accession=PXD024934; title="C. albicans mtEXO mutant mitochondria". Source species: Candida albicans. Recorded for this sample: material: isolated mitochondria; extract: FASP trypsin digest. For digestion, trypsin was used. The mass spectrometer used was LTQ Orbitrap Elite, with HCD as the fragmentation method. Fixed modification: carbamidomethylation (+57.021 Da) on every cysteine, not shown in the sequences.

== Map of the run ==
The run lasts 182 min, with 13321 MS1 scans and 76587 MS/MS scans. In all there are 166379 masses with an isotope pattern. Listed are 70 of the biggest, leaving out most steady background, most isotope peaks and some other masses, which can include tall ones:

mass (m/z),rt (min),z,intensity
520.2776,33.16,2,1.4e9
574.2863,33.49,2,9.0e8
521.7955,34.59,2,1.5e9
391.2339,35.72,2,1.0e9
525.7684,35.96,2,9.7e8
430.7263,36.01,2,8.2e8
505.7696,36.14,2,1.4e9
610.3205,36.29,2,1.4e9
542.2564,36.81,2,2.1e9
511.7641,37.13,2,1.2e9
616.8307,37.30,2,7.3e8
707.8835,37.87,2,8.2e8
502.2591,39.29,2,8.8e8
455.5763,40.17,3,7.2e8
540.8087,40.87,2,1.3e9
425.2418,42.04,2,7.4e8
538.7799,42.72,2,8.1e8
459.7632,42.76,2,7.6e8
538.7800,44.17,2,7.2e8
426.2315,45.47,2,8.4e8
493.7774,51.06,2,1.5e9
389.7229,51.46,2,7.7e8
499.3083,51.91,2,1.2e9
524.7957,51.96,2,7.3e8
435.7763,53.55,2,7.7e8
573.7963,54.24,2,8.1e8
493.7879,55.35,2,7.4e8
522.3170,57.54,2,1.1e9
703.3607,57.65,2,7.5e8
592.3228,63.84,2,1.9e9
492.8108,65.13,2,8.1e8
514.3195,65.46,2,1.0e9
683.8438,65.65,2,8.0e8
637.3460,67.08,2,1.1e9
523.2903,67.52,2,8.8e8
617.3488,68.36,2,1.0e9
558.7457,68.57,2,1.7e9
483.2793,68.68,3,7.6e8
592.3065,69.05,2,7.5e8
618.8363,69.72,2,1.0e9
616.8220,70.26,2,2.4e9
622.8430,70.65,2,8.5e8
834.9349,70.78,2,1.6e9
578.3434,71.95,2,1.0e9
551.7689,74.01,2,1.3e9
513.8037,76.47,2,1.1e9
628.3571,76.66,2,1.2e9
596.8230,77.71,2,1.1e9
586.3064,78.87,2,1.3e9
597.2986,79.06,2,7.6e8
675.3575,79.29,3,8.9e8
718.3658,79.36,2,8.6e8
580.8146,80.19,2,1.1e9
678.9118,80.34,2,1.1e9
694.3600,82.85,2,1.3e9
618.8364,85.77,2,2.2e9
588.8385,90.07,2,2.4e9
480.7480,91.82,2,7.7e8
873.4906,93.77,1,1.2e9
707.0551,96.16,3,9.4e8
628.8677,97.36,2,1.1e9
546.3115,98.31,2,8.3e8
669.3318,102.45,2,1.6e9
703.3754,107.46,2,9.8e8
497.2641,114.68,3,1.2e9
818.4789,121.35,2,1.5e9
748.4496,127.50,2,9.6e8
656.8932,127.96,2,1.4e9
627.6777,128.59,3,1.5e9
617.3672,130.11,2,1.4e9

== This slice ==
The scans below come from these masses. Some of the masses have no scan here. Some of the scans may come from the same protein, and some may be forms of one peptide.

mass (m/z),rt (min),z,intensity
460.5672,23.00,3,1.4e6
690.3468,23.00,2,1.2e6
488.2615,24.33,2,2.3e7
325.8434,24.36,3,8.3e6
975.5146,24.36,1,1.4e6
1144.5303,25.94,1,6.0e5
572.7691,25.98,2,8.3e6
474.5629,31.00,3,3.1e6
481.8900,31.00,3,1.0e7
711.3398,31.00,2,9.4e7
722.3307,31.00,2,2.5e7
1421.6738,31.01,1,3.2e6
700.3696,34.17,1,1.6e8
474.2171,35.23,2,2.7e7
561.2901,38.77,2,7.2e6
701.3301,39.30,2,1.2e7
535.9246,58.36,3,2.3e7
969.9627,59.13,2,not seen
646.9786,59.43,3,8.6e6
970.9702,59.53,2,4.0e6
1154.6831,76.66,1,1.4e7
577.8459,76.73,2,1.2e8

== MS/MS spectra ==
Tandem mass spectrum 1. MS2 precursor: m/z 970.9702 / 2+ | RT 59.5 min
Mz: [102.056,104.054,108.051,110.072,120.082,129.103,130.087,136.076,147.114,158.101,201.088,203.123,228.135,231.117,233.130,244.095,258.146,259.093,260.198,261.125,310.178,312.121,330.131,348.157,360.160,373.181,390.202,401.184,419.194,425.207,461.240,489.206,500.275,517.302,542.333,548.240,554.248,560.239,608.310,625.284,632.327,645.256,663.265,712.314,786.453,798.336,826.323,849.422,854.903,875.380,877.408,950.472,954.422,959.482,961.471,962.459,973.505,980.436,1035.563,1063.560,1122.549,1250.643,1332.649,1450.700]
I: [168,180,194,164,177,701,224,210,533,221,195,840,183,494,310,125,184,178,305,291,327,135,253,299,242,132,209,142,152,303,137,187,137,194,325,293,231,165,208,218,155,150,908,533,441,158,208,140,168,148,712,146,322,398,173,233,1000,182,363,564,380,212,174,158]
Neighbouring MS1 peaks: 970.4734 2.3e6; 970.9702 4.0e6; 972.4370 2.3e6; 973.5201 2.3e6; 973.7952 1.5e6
Plausible peptides:
#1 MVEEAEKYAQQDQELK at M+2, very strong
Source protein: Endoplasmic reticulum chaperone BIP (KAR2, A0A1D8PG96)
Matched peaks: {"203.123": "a2", "129.103": "y1-H2O", "147.114": "y1", "231.117": "b2", "959.482": "y8", "1122.549": "y9", "260.198": "y2", "330.131": "internal-EEA", "360.160": "b3", "130.087": "y1-NH3", "1250.643": "y10", "136.076": "imm(Y)", "517.302": "y4", "489.206": "b4", "980.436": "b8", "104.054": "imm(M)", "854.903": "y14(2+)", "102.056": "imm(E)", "560.239": "b5", "632.327": "y5", "500.275": "y4-NH3", "312.121": "internal-EEA-H2O"}

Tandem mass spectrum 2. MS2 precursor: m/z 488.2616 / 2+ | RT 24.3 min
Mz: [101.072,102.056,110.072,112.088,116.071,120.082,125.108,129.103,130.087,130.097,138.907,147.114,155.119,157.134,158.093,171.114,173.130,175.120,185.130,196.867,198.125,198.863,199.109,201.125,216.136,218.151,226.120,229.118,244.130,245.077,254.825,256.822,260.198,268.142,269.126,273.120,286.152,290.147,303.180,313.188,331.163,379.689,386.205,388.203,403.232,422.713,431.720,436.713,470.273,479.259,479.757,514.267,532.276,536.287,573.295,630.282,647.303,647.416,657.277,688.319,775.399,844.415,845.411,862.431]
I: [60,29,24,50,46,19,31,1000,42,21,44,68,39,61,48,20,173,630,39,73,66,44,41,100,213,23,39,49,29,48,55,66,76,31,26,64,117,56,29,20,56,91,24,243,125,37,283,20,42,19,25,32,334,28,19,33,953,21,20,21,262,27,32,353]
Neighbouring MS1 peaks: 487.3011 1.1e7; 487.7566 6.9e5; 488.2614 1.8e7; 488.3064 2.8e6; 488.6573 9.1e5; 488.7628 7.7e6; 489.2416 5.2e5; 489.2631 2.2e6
Plausible peptides:
#1 LSKDEIDR, very strong
Source protein: Endoplasmic reticulum chaperone BIP (KAR2, A0A1D8PG96)
Matched peaks: {"647.303": "y5", "175.120": "y1", "862.431": "y7", "532.276": "y4", "431.720": "y7(2+)", "775.399": "y6", "388.203": "y6(2+)", "216.136": "internal-SK", "173.130": "a2", "403.232": "y3", "201.125": "b2", "379.689": "y6-NH3(2+)", "198.125": "internal-SK-H2O", "273.120": "y2-NH3", "331.163": "internal-SKD", "290.147": "y2", "112.088": "imm(R-NH3)", "229.118": "internal-ID", "245.077": "internal-DE", "158.093": "y1-NH3", "422.713": "y7-H2O(2+)", "630.282": "y5-NH3", "845.411": "y7-NH3", "514.267": "y4-H2O", "102.056": "imm(E)", "244.130": "internal-KD", "844.415": "y7-H2O", "386.205": "y3-NH3", "573.295": "b5", "479.259": "prec-H2O(2+)"}

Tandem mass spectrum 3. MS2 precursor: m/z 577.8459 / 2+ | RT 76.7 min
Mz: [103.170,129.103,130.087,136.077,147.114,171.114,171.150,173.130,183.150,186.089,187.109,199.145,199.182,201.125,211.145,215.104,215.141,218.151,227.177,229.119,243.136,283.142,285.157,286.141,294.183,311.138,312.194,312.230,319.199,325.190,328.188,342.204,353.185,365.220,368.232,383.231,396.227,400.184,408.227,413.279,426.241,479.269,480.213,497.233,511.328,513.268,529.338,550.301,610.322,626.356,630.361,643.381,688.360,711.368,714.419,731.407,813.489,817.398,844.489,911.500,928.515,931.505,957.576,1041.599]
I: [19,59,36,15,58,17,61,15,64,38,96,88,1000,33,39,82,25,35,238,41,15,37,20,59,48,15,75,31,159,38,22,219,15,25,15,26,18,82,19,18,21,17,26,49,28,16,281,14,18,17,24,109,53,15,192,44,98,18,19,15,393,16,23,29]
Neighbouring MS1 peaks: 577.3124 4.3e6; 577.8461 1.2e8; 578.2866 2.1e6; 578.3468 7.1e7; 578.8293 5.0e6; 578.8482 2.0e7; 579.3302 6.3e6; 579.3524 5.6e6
Plausible peptides:
#1 LIDVANPITAK, very strong
Source protein: Endoplasmic reticulum chaperone BIP (KAR2, A0A1D8PG96)
Matched peaks: {"199.182": "a2", "928.515": "y9", "529.338": "y5", "227.177": "b2", "342.204": "b3", "714.419": "y7", "319.199": "y3", "643.381": "y6", "813.489": "y8", "187.109": "internal-DV-CO", "400.184": "internal-DVAN", "215.104": "internal-DV", "312.194": "internal-PIT", "183.150": "internal-PI-CO", "286.141": "internal-DVA", "129.103": "y1-H2O", "147.114": "y1", "294.183": "internal-PIT-H2O", "229.119": "internal-ID", "211.145": "internal-PI", "325.190": "internal-NPI", "186.089": "internal-AN", "283.142": "internal-ANP", "130.087": "y1-NH3", "218.151": "y2", "201.125": "y2-NH3", "1041.599": "y10", "511.328": "y5-H2O", "383.231": "internal-PITA", "215.141": "internal-IT", "328.188": "internal-IDV", "426.241": "internal-NPIT", "285.157": "internal-VAN", "396.227": "internal-ANPI", "171.114": "internal-VA", "626.356": "b6"}

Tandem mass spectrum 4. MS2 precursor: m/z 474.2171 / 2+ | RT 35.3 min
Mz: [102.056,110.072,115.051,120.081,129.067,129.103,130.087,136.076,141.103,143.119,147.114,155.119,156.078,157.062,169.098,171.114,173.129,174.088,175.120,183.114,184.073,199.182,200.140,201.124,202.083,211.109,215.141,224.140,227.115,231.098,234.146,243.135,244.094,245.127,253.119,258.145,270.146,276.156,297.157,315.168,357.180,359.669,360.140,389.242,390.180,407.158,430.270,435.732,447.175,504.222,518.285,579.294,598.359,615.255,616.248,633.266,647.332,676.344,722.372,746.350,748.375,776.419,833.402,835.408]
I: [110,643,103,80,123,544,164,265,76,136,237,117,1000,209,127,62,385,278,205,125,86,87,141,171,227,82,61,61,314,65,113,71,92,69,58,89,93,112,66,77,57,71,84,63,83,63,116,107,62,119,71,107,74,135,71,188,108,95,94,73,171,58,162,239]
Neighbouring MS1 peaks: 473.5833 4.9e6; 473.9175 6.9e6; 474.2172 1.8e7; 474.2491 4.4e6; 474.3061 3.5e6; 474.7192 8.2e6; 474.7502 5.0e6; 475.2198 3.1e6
Plausible peptides:
#1 NSLENYAH, very strong
Source protein: Endoplasmic reticulum chaperone BIP (KAR2, A0A1D8PG96)
Matched peaks: {"156.078": "y1", "110.072": "imm(H)", "227.115": "y2", "174.088": "a2", "136.076": "imm(Y)", "202.083": "b2", "633.266": "y5", "615.255": "y5-H2O", "504.222": "y4", "102.056": "imm(E)", "184.073": "b2-H2O", "390.180": "y3", "315.168": "b3", "746.350": "y6", "297.157": "b3-H2O", "407.158": "internal-ENY", "357.180": "internal-LEN"}

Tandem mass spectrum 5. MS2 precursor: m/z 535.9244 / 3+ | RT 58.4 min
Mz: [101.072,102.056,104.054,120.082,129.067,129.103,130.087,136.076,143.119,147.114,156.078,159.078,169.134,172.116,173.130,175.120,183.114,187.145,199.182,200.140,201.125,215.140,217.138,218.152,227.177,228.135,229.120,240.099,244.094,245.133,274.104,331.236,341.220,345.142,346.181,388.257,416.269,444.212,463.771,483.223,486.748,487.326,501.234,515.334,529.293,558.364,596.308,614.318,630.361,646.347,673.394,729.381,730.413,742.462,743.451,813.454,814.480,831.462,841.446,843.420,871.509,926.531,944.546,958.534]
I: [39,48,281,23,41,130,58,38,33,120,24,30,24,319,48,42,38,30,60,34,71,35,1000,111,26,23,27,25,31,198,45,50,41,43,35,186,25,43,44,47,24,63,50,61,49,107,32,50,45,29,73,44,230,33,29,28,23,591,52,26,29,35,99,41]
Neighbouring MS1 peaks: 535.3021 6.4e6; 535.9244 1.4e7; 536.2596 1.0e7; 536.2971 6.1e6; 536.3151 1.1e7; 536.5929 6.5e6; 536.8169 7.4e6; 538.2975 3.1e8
Plausible peptides:
#1 LDDDDKETLDDAIK, weak
Source protein: Endoplasmic reticulum chaperone BIP (KAR2, A0A1D8PG96), if the peptide is right
Matched peaks: {"129.103": "y1-H2O", "147.114": "y1", "201.125": "a2", "130.087": "y1-NH3", "331.236": "y3", "102.056": "imm(E)", "229.120": "b2"}

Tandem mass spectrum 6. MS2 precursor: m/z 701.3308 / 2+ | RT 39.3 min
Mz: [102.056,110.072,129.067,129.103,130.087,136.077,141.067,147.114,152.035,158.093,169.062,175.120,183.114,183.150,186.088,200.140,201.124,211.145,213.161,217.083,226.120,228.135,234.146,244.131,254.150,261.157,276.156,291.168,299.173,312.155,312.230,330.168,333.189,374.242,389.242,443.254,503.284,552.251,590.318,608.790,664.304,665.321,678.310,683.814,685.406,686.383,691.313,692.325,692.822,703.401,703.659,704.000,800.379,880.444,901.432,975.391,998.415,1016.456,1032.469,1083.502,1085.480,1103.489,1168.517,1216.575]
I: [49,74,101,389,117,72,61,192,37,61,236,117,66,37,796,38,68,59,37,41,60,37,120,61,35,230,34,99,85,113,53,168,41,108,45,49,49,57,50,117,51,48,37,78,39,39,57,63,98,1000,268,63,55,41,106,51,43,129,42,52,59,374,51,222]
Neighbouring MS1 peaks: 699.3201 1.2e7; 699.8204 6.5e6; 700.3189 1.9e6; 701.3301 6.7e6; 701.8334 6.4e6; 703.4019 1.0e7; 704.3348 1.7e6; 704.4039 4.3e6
Plausible peptides:
#1 GQLSDTSETGLGSK and a sodium ion in place of a proton (+21.982 Da), position not fixed by the fragments, strong
Source protein: Endoplasmic reticulum chaperone BIP (KAR2, A0A1D8PG96)
Matched peaks: {"186.088": "b2", "129.103": "y1-H2O", "1103.489": "y11", "169.062": "b2-NH3", "1216.575": "y12", "147.114": "y1", "1016.456": "y10", "234.146": "y2", "608.790": "y12(2+)", "130.087": "y1-NH3", "901.432": "y9", "291.168": "y3", "692.822": "prec-NH3(2+)", "299.173": "b3", "201.124": "internal-LS", "183.114": "internal-LS-H2O", "692.325": "prec-H2O(2+)", "158.093": "a2", "1085.480": "y11-H2O", "552.251": "y11(2+)", "800.379": "y8", "664.304": "y13-NH3(2+)", "1168.517": "b12", "998.415": "b10", "217.083": "internal-DT", "228.135": "internal-GLG"}

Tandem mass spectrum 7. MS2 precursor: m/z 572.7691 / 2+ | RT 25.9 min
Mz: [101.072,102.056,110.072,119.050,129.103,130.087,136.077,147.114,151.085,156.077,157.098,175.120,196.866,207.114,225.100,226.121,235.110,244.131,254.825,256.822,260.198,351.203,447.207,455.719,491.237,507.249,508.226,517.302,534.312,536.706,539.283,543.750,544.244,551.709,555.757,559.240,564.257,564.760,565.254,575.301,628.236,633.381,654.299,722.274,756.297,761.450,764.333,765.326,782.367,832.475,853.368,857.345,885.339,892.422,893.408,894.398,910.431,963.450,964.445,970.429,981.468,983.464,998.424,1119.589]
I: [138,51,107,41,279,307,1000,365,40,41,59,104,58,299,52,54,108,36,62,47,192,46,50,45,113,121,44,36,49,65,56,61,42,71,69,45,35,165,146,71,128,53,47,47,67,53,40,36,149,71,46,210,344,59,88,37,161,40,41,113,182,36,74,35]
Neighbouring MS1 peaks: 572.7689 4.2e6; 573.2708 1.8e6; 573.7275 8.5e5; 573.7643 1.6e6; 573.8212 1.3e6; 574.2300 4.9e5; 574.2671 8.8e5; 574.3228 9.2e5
Plausible peptides:
#1 YAQQDQELK and a sodium ion in place of a proton (+21.982 Da), position not fixed by the fragments, strong
Source protein: Endoplasmic reticulum chaperone BIP (KAR2, A0A1D8PG96)
Matched peaks: {"136.077": "imm(Y)", "147.114": "y1", "885.339": "b7", "130.087": "y1-NH3", "207.114": "a2", "129.103": "y1-H2O", "857.345": "a7", "260.198": "y2", "981.468": "y8", "910.431": "y7", "782.367": "y6", "101.072": "imm(Q)", "628.236": "b5", "491.237": "y8(2+)", "970.429": "a8", "235.110": "b2", "893.408": "y7-NH3", "998.424": "b8", "756.297": "b6", "892.422": "y7-H2O", "102.056": "imm(E)", "447.207": "y7-NH3(2+)", "455.719": "y7(2+)", "964.445": "y8-NH3", "963.450": "y8-H2O", "517.302": "y4", "564.257": "prec-NH3(2+)"}

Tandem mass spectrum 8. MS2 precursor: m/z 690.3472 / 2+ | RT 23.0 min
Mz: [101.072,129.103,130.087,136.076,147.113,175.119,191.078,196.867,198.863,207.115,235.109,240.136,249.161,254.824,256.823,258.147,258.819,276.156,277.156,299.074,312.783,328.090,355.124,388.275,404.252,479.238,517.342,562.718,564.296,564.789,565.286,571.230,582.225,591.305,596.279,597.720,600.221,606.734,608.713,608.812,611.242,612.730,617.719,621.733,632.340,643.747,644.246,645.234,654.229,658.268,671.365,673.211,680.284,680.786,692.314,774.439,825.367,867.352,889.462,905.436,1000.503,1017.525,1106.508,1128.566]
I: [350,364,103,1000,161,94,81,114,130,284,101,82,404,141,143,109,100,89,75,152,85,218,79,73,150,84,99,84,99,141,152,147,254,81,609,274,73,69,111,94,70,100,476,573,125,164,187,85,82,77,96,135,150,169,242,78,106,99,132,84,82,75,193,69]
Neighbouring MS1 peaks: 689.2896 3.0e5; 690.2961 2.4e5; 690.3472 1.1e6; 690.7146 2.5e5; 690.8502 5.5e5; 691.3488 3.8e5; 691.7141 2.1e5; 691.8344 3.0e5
Compared with scan 7, the neutral mass is about 235.16 Da heavier. Shared peaks include scan 7's b2 and y1. Moved by the same mass, divided by the ion's charge: that scan's y6 to 1017.525 (y8 here), y8(2+) to 608.812 (y10(2+) here).
Plausible peptides:
#1 YAQQDQELKEK, very strong
Source protein: Endoplasmic reticulum chaperone BIP (KAR2, A0A1D8PG96)
Matched peaks: {"136.076": "imm(Y)", "129.103": "y1-H2O", "101.072": "imm(Q)", "207.115": "a2", "147.113": "y1", "565.286": "y9-NH3(2+) isotope", "404.252": "y3", "564.789": "y9-NH3(2+)", "889.462": "y7", "258.147": "y2-H2O", "130.087": "y1-NH3", "235.109": "b2", "564.296": "y9-H2O(2+)", "517.342": "y4", "608.812": "y10(2+)", "276.156": "y2", "1000.503": "y8-NH3", "774.439": "y6", "1017.525": "y8", "1128.566": "y9-NH3"}

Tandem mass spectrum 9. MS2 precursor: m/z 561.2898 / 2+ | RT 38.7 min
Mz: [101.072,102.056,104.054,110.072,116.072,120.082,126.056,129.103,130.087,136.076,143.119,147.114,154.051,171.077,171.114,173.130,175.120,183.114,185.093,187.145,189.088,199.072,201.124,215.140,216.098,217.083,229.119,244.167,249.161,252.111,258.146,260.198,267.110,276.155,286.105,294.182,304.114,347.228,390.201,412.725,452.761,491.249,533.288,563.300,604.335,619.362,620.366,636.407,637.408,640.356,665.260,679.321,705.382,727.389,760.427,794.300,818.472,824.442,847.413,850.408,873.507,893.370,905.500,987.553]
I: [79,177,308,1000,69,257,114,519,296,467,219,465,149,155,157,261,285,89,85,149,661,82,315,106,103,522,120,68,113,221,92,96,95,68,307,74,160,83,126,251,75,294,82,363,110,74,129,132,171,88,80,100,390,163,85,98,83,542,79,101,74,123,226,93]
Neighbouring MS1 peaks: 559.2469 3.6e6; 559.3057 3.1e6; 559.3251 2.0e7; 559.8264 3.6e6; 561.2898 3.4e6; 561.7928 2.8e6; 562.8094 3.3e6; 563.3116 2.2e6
Plausible peptides:
#1 SESITITNEK, very strong
Source protein: Endoplasmic reticulum chaperone BIP (KAR2, A0A1D8PG96)
Matched peaks: {"189.088": "a2", "217.083": "b2", "129.103": "y1-H2O", "147.114": "y1", "705.382": "y6", "286.105": "b3-H2O", "130.087": "y1-NH3", "491.249": "y4", "905.500": "y8", "102.056": "imm(E)", "304.114": "b3", "390.201": "y3", "604.335": "y5", "258.146": "y2-H2O", "818.472": "y7", "199.072": "b2-H2O", "276.155": "y2"}

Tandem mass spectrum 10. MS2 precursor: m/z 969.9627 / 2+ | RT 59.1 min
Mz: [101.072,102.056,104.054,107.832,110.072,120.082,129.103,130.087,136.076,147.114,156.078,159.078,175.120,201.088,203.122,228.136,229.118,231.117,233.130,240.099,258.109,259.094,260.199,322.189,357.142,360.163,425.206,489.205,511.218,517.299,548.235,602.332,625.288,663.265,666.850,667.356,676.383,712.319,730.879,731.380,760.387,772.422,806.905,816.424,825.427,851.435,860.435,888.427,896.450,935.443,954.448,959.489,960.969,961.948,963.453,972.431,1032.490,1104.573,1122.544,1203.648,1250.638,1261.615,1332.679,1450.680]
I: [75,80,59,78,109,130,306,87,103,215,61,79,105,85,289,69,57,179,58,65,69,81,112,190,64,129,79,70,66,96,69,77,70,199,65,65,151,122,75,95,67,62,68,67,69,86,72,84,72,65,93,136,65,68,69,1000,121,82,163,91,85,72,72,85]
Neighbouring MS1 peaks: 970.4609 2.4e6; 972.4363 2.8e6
Relative to scan 7, the neutral mass is about 794.39 Da heavier. Recurring here: scan 7's y1, y2 and y4.
Plausible peptides:
#1 MVEEAEKYAQQDQELK, very strong
Source protein: Endoplasmic reticulum chaperone BIP (KAR2, A0A1D8PG96)
Matched peaks: {"129.103": "y1-H2O", "203.122": "a2", "147.114": "y1", "231.117": "b2", "1122.544": "y9", "959.489": "y8", "360.163": "b3", "260.199": "y2", "136.076": "imm(Y)", "517.299": "y4", "130.087": "y1-NH3", "1250.638": "y10", "888.427": "y7", "102.056": "imm(E)", "101.072": "imm(Q)", "489.205": "b4", "760.387": "y6", "960.969": "prec-H2O(2+)", "104.054": "imm(M)"}

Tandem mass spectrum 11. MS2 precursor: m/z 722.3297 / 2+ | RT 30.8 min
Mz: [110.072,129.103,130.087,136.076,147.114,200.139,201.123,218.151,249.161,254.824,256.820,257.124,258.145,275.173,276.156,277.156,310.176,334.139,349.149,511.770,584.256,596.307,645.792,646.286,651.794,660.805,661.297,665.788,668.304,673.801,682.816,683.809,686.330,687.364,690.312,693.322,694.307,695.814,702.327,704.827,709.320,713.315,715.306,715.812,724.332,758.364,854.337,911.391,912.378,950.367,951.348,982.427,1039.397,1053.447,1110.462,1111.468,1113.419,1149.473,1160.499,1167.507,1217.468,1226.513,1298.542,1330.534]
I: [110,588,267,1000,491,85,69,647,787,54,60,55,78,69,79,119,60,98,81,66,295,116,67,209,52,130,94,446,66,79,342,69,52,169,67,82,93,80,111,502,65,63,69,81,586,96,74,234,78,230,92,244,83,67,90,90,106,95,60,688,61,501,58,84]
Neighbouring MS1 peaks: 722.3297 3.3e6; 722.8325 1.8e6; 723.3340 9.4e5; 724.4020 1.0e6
Plausible peptides:
#1 LYGGAAGEGAGGAGDAK with a sodium ion in place of a proton (+21.982 Da) (unlocalised), strong
Source protein: Endoplasmic reticulum chaperone BIP (KAR2, A0A1D8PG96)
Matched peaks: {"136.076": "imm(Y)", "249.161": "a2", "1167.507": "y15", "218.151": "y2", "129.103": "y1-H2O", "1226.513": "b15", "147.114": "y1", "665.788": "y16(2+)", "584.256": "y15(2+)", "130.087": "y1-NH3", "982.427": "y12", "911.391": "y11", "277.156": "b2", "1111.468": "b14", "200.139": "y2-H2O", "349.149": "internal-YGGA", "201.123": "y2-NH3", "1053.447": "y13", "713.315": "prec-H2O(2+)", "257.124": "internal-GGAA"}

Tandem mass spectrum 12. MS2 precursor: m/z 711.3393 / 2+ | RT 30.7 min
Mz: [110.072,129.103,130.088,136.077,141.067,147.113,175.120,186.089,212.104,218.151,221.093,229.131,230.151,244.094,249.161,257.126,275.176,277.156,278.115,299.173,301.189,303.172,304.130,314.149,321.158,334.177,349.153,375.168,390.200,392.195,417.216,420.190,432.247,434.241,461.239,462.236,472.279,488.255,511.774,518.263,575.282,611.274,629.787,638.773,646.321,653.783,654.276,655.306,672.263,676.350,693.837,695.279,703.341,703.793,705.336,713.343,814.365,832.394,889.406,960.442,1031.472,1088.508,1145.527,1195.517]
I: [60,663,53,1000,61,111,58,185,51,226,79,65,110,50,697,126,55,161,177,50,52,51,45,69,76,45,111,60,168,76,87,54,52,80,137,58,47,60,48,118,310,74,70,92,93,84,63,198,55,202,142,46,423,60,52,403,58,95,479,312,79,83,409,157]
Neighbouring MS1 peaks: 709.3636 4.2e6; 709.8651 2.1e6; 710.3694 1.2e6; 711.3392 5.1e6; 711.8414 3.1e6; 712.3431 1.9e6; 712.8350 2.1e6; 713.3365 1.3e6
Against scan 11, this peptide measures about 21.98 Da lighter. The peaks in common include scan 11's b2, y1 and y2. Shifted by that mass: scan 11's y11 to 889.406, y12 to 960.442, y13 to 1031.472, y15 to 1145.527.
Plausible peptides:
#1 LYGGAAGEGAGGAGDAK, very strong
Source protein: Endoplasmic reticulum chaperone BIP (KAR2, A0A1D8PG96)
Matched peaks: {"136.077": "imm(Y)", "249.161": "a2", "129.103": "y1-H2O", "889.406": "y11", "703.341": "y9", "1145.527": "y15", "960.442": "y12", "575.282": "y7", "218.151": "y2", "186.089": "internal-GGA", "278.115": "internal-YGG", "390.200": "y4", "277.156": "b2", "461.239": "y5", "257.126": "internal-GGAA", "518.263": "y6", "349.153": "internal-YGGA", "147.113": "y1", "832.394": "y10", "646.321": "y8", "1088.508": "y14", "434.241": "a5", "1031.472": "y13", "221.093": "internal-YG", "462.236": "b5", "814.365": "y10-H2O", "130.088": "y1-NH3", "244.094": "internal-GEG", "334.177": "b3"}

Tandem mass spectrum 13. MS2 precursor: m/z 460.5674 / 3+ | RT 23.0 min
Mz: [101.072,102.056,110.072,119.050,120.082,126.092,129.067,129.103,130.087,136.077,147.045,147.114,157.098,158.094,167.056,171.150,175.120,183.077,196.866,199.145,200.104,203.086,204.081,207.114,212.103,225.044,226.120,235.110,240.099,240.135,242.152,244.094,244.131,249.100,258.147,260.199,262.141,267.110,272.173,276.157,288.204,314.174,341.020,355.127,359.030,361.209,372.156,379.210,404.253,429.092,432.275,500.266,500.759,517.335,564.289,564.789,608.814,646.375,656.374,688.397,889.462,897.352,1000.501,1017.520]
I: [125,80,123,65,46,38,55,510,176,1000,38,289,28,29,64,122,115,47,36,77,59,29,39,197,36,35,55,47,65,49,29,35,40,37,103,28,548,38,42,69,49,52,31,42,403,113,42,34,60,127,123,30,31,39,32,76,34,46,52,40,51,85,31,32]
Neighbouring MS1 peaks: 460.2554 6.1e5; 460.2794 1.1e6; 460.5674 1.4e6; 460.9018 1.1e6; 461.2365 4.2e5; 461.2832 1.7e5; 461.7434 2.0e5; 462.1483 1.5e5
Same neutral mass as scan 8, at another charge and at about the same time. Shared peaks include that scan's b2, y1, y2, y3, y4, y7, y8 and y10(2+).
Plausible peptides:
#1 YAQQDQELKEK, very strong
Source protein: Endoplasmic reticulum chaperone BIP (KAR2, A0A1D8PG96)
Matched peaks: {"136.077": "imm(Y)", "129.103": "y1-H2O", "147.114": "y1", "207.114": "a2", "130.087": "y1-NH3", "101.072": "imm(Q)", "258.147": "y2-H2O", "102.056": "imm(E)", "564.789": "y9-NH3(2+)", "276.157": "y2", "404.253": "y3", "889.462": "y7", "235.110": "b2", "646.375": "y5", "372.156": "internal-QQD", "517.335": "y4", "379.210": "y6-NH3(2+)", "608.814": "y10(2+)", "1017.520": "y8", "564.289": "y9-H2O(2+)", "1000.501": "y8-NH3", "500.759": "y8-NH3(2+)", "500.266": "y8-H2O(2+)"}

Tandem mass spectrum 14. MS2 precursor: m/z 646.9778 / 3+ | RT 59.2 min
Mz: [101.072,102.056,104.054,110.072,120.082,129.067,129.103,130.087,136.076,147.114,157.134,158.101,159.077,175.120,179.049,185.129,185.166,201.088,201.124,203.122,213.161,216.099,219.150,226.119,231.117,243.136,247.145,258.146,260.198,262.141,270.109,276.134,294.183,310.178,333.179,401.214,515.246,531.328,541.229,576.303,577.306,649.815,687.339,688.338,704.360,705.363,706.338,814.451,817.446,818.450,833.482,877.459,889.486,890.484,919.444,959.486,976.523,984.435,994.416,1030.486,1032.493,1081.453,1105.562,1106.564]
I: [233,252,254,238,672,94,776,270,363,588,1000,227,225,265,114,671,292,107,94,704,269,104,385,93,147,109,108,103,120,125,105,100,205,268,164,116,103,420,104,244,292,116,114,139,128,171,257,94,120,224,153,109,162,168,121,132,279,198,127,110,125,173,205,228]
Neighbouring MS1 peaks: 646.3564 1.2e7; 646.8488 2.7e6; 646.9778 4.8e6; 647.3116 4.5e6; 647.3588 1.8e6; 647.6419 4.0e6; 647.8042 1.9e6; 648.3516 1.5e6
Same neutral mass as scan 10, in a different charge state and at about the same time. Recurring here: that scan's b2, y1, y2 and y8.
Plausible peptides:
#1 MVEEAEKYAQQDQELK, strong
Source protein: Endoplasmic reticulum chaperone BIP (KAR2, A0A1D8PG96)
Matched peaks: {"129.103": "y1-H2O", "203.122": "a2", "147.114": "y1", "136.076": "imm(Y)", "130.087": "y1-NH3", "104.054": "imm(M)", "102.056": "imm(E)", "101.072": "imm(Q)", "231.117": "b2", "959.486": "y8", "260.198": "y2"}

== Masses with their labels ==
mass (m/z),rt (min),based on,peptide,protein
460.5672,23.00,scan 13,YAQQDQELKEK,KAR2
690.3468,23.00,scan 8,YAQQDQELKEK,KAR2
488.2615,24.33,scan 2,LSKDEIDR,KAR2
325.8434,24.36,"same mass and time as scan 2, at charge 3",LSKDEIDR,KAR2
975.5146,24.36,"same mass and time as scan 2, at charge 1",LSKDEIDR,KAR2
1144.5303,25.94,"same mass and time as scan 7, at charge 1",YAQQDQELK + a sodium ion in place of a proton (+21.982 Da) (site open),KAR2
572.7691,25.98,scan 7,"YAQQDQELK plus a sodium ion in place of a proton (+21.982 Da), site not determined",KAR2
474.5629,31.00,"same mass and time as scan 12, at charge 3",LYGGAAGEGAGGAGDAK,KAR2
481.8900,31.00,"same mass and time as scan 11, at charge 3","LYGGAAGEGAGGAGDAK plus a sodium ion in place of a proton (+21.982 Da), site not determined",KAR2
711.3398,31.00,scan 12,LYGGAAGEGAGGAGDAK,KAR2
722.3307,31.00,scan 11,LYGGAAGEGAGGAGDAK with a sodium ion in place of a proton (+21.982 Da) (unlocalised),KAR2
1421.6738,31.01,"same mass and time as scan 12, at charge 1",LYGGAAGEGAGGAGDAK,KAR2
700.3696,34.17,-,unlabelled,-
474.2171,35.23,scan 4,NSLENYAH,KAR2
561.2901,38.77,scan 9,SESITITNEK,KAR2
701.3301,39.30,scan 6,GQLSDTSETGLGSK + a sodium ion in place of a proton (+21.982 Da) (site open),KAR2
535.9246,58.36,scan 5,LDDDDKETLDDAIK (uncertain),"KAR2, if the peptide is right"
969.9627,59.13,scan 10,MVEEAEKYAQQDQELK,KAR2
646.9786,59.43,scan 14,MVEEAEKYAQQDQELK,KAR2
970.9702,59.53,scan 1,MVEEAEKYAQQDQELK at M+2,KAR2
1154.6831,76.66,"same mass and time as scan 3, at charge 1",LIDVANPITAK,KAR2
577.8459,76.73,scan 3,LIDVANPITAK,KAR2

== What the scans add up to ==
- Scans 1, 2, 3, 4, 6, 7, 8, 9, 10, 11, 12, 13 and 14: 9 peptides of Endoplasmic reticulum chaperone BIP (KAR2, A0A1D8PG96). These scans cover residues 540-549, 552-577, 582-589, 593-606 and 645-672 of its 687 residues. Scan 5 may belong here too.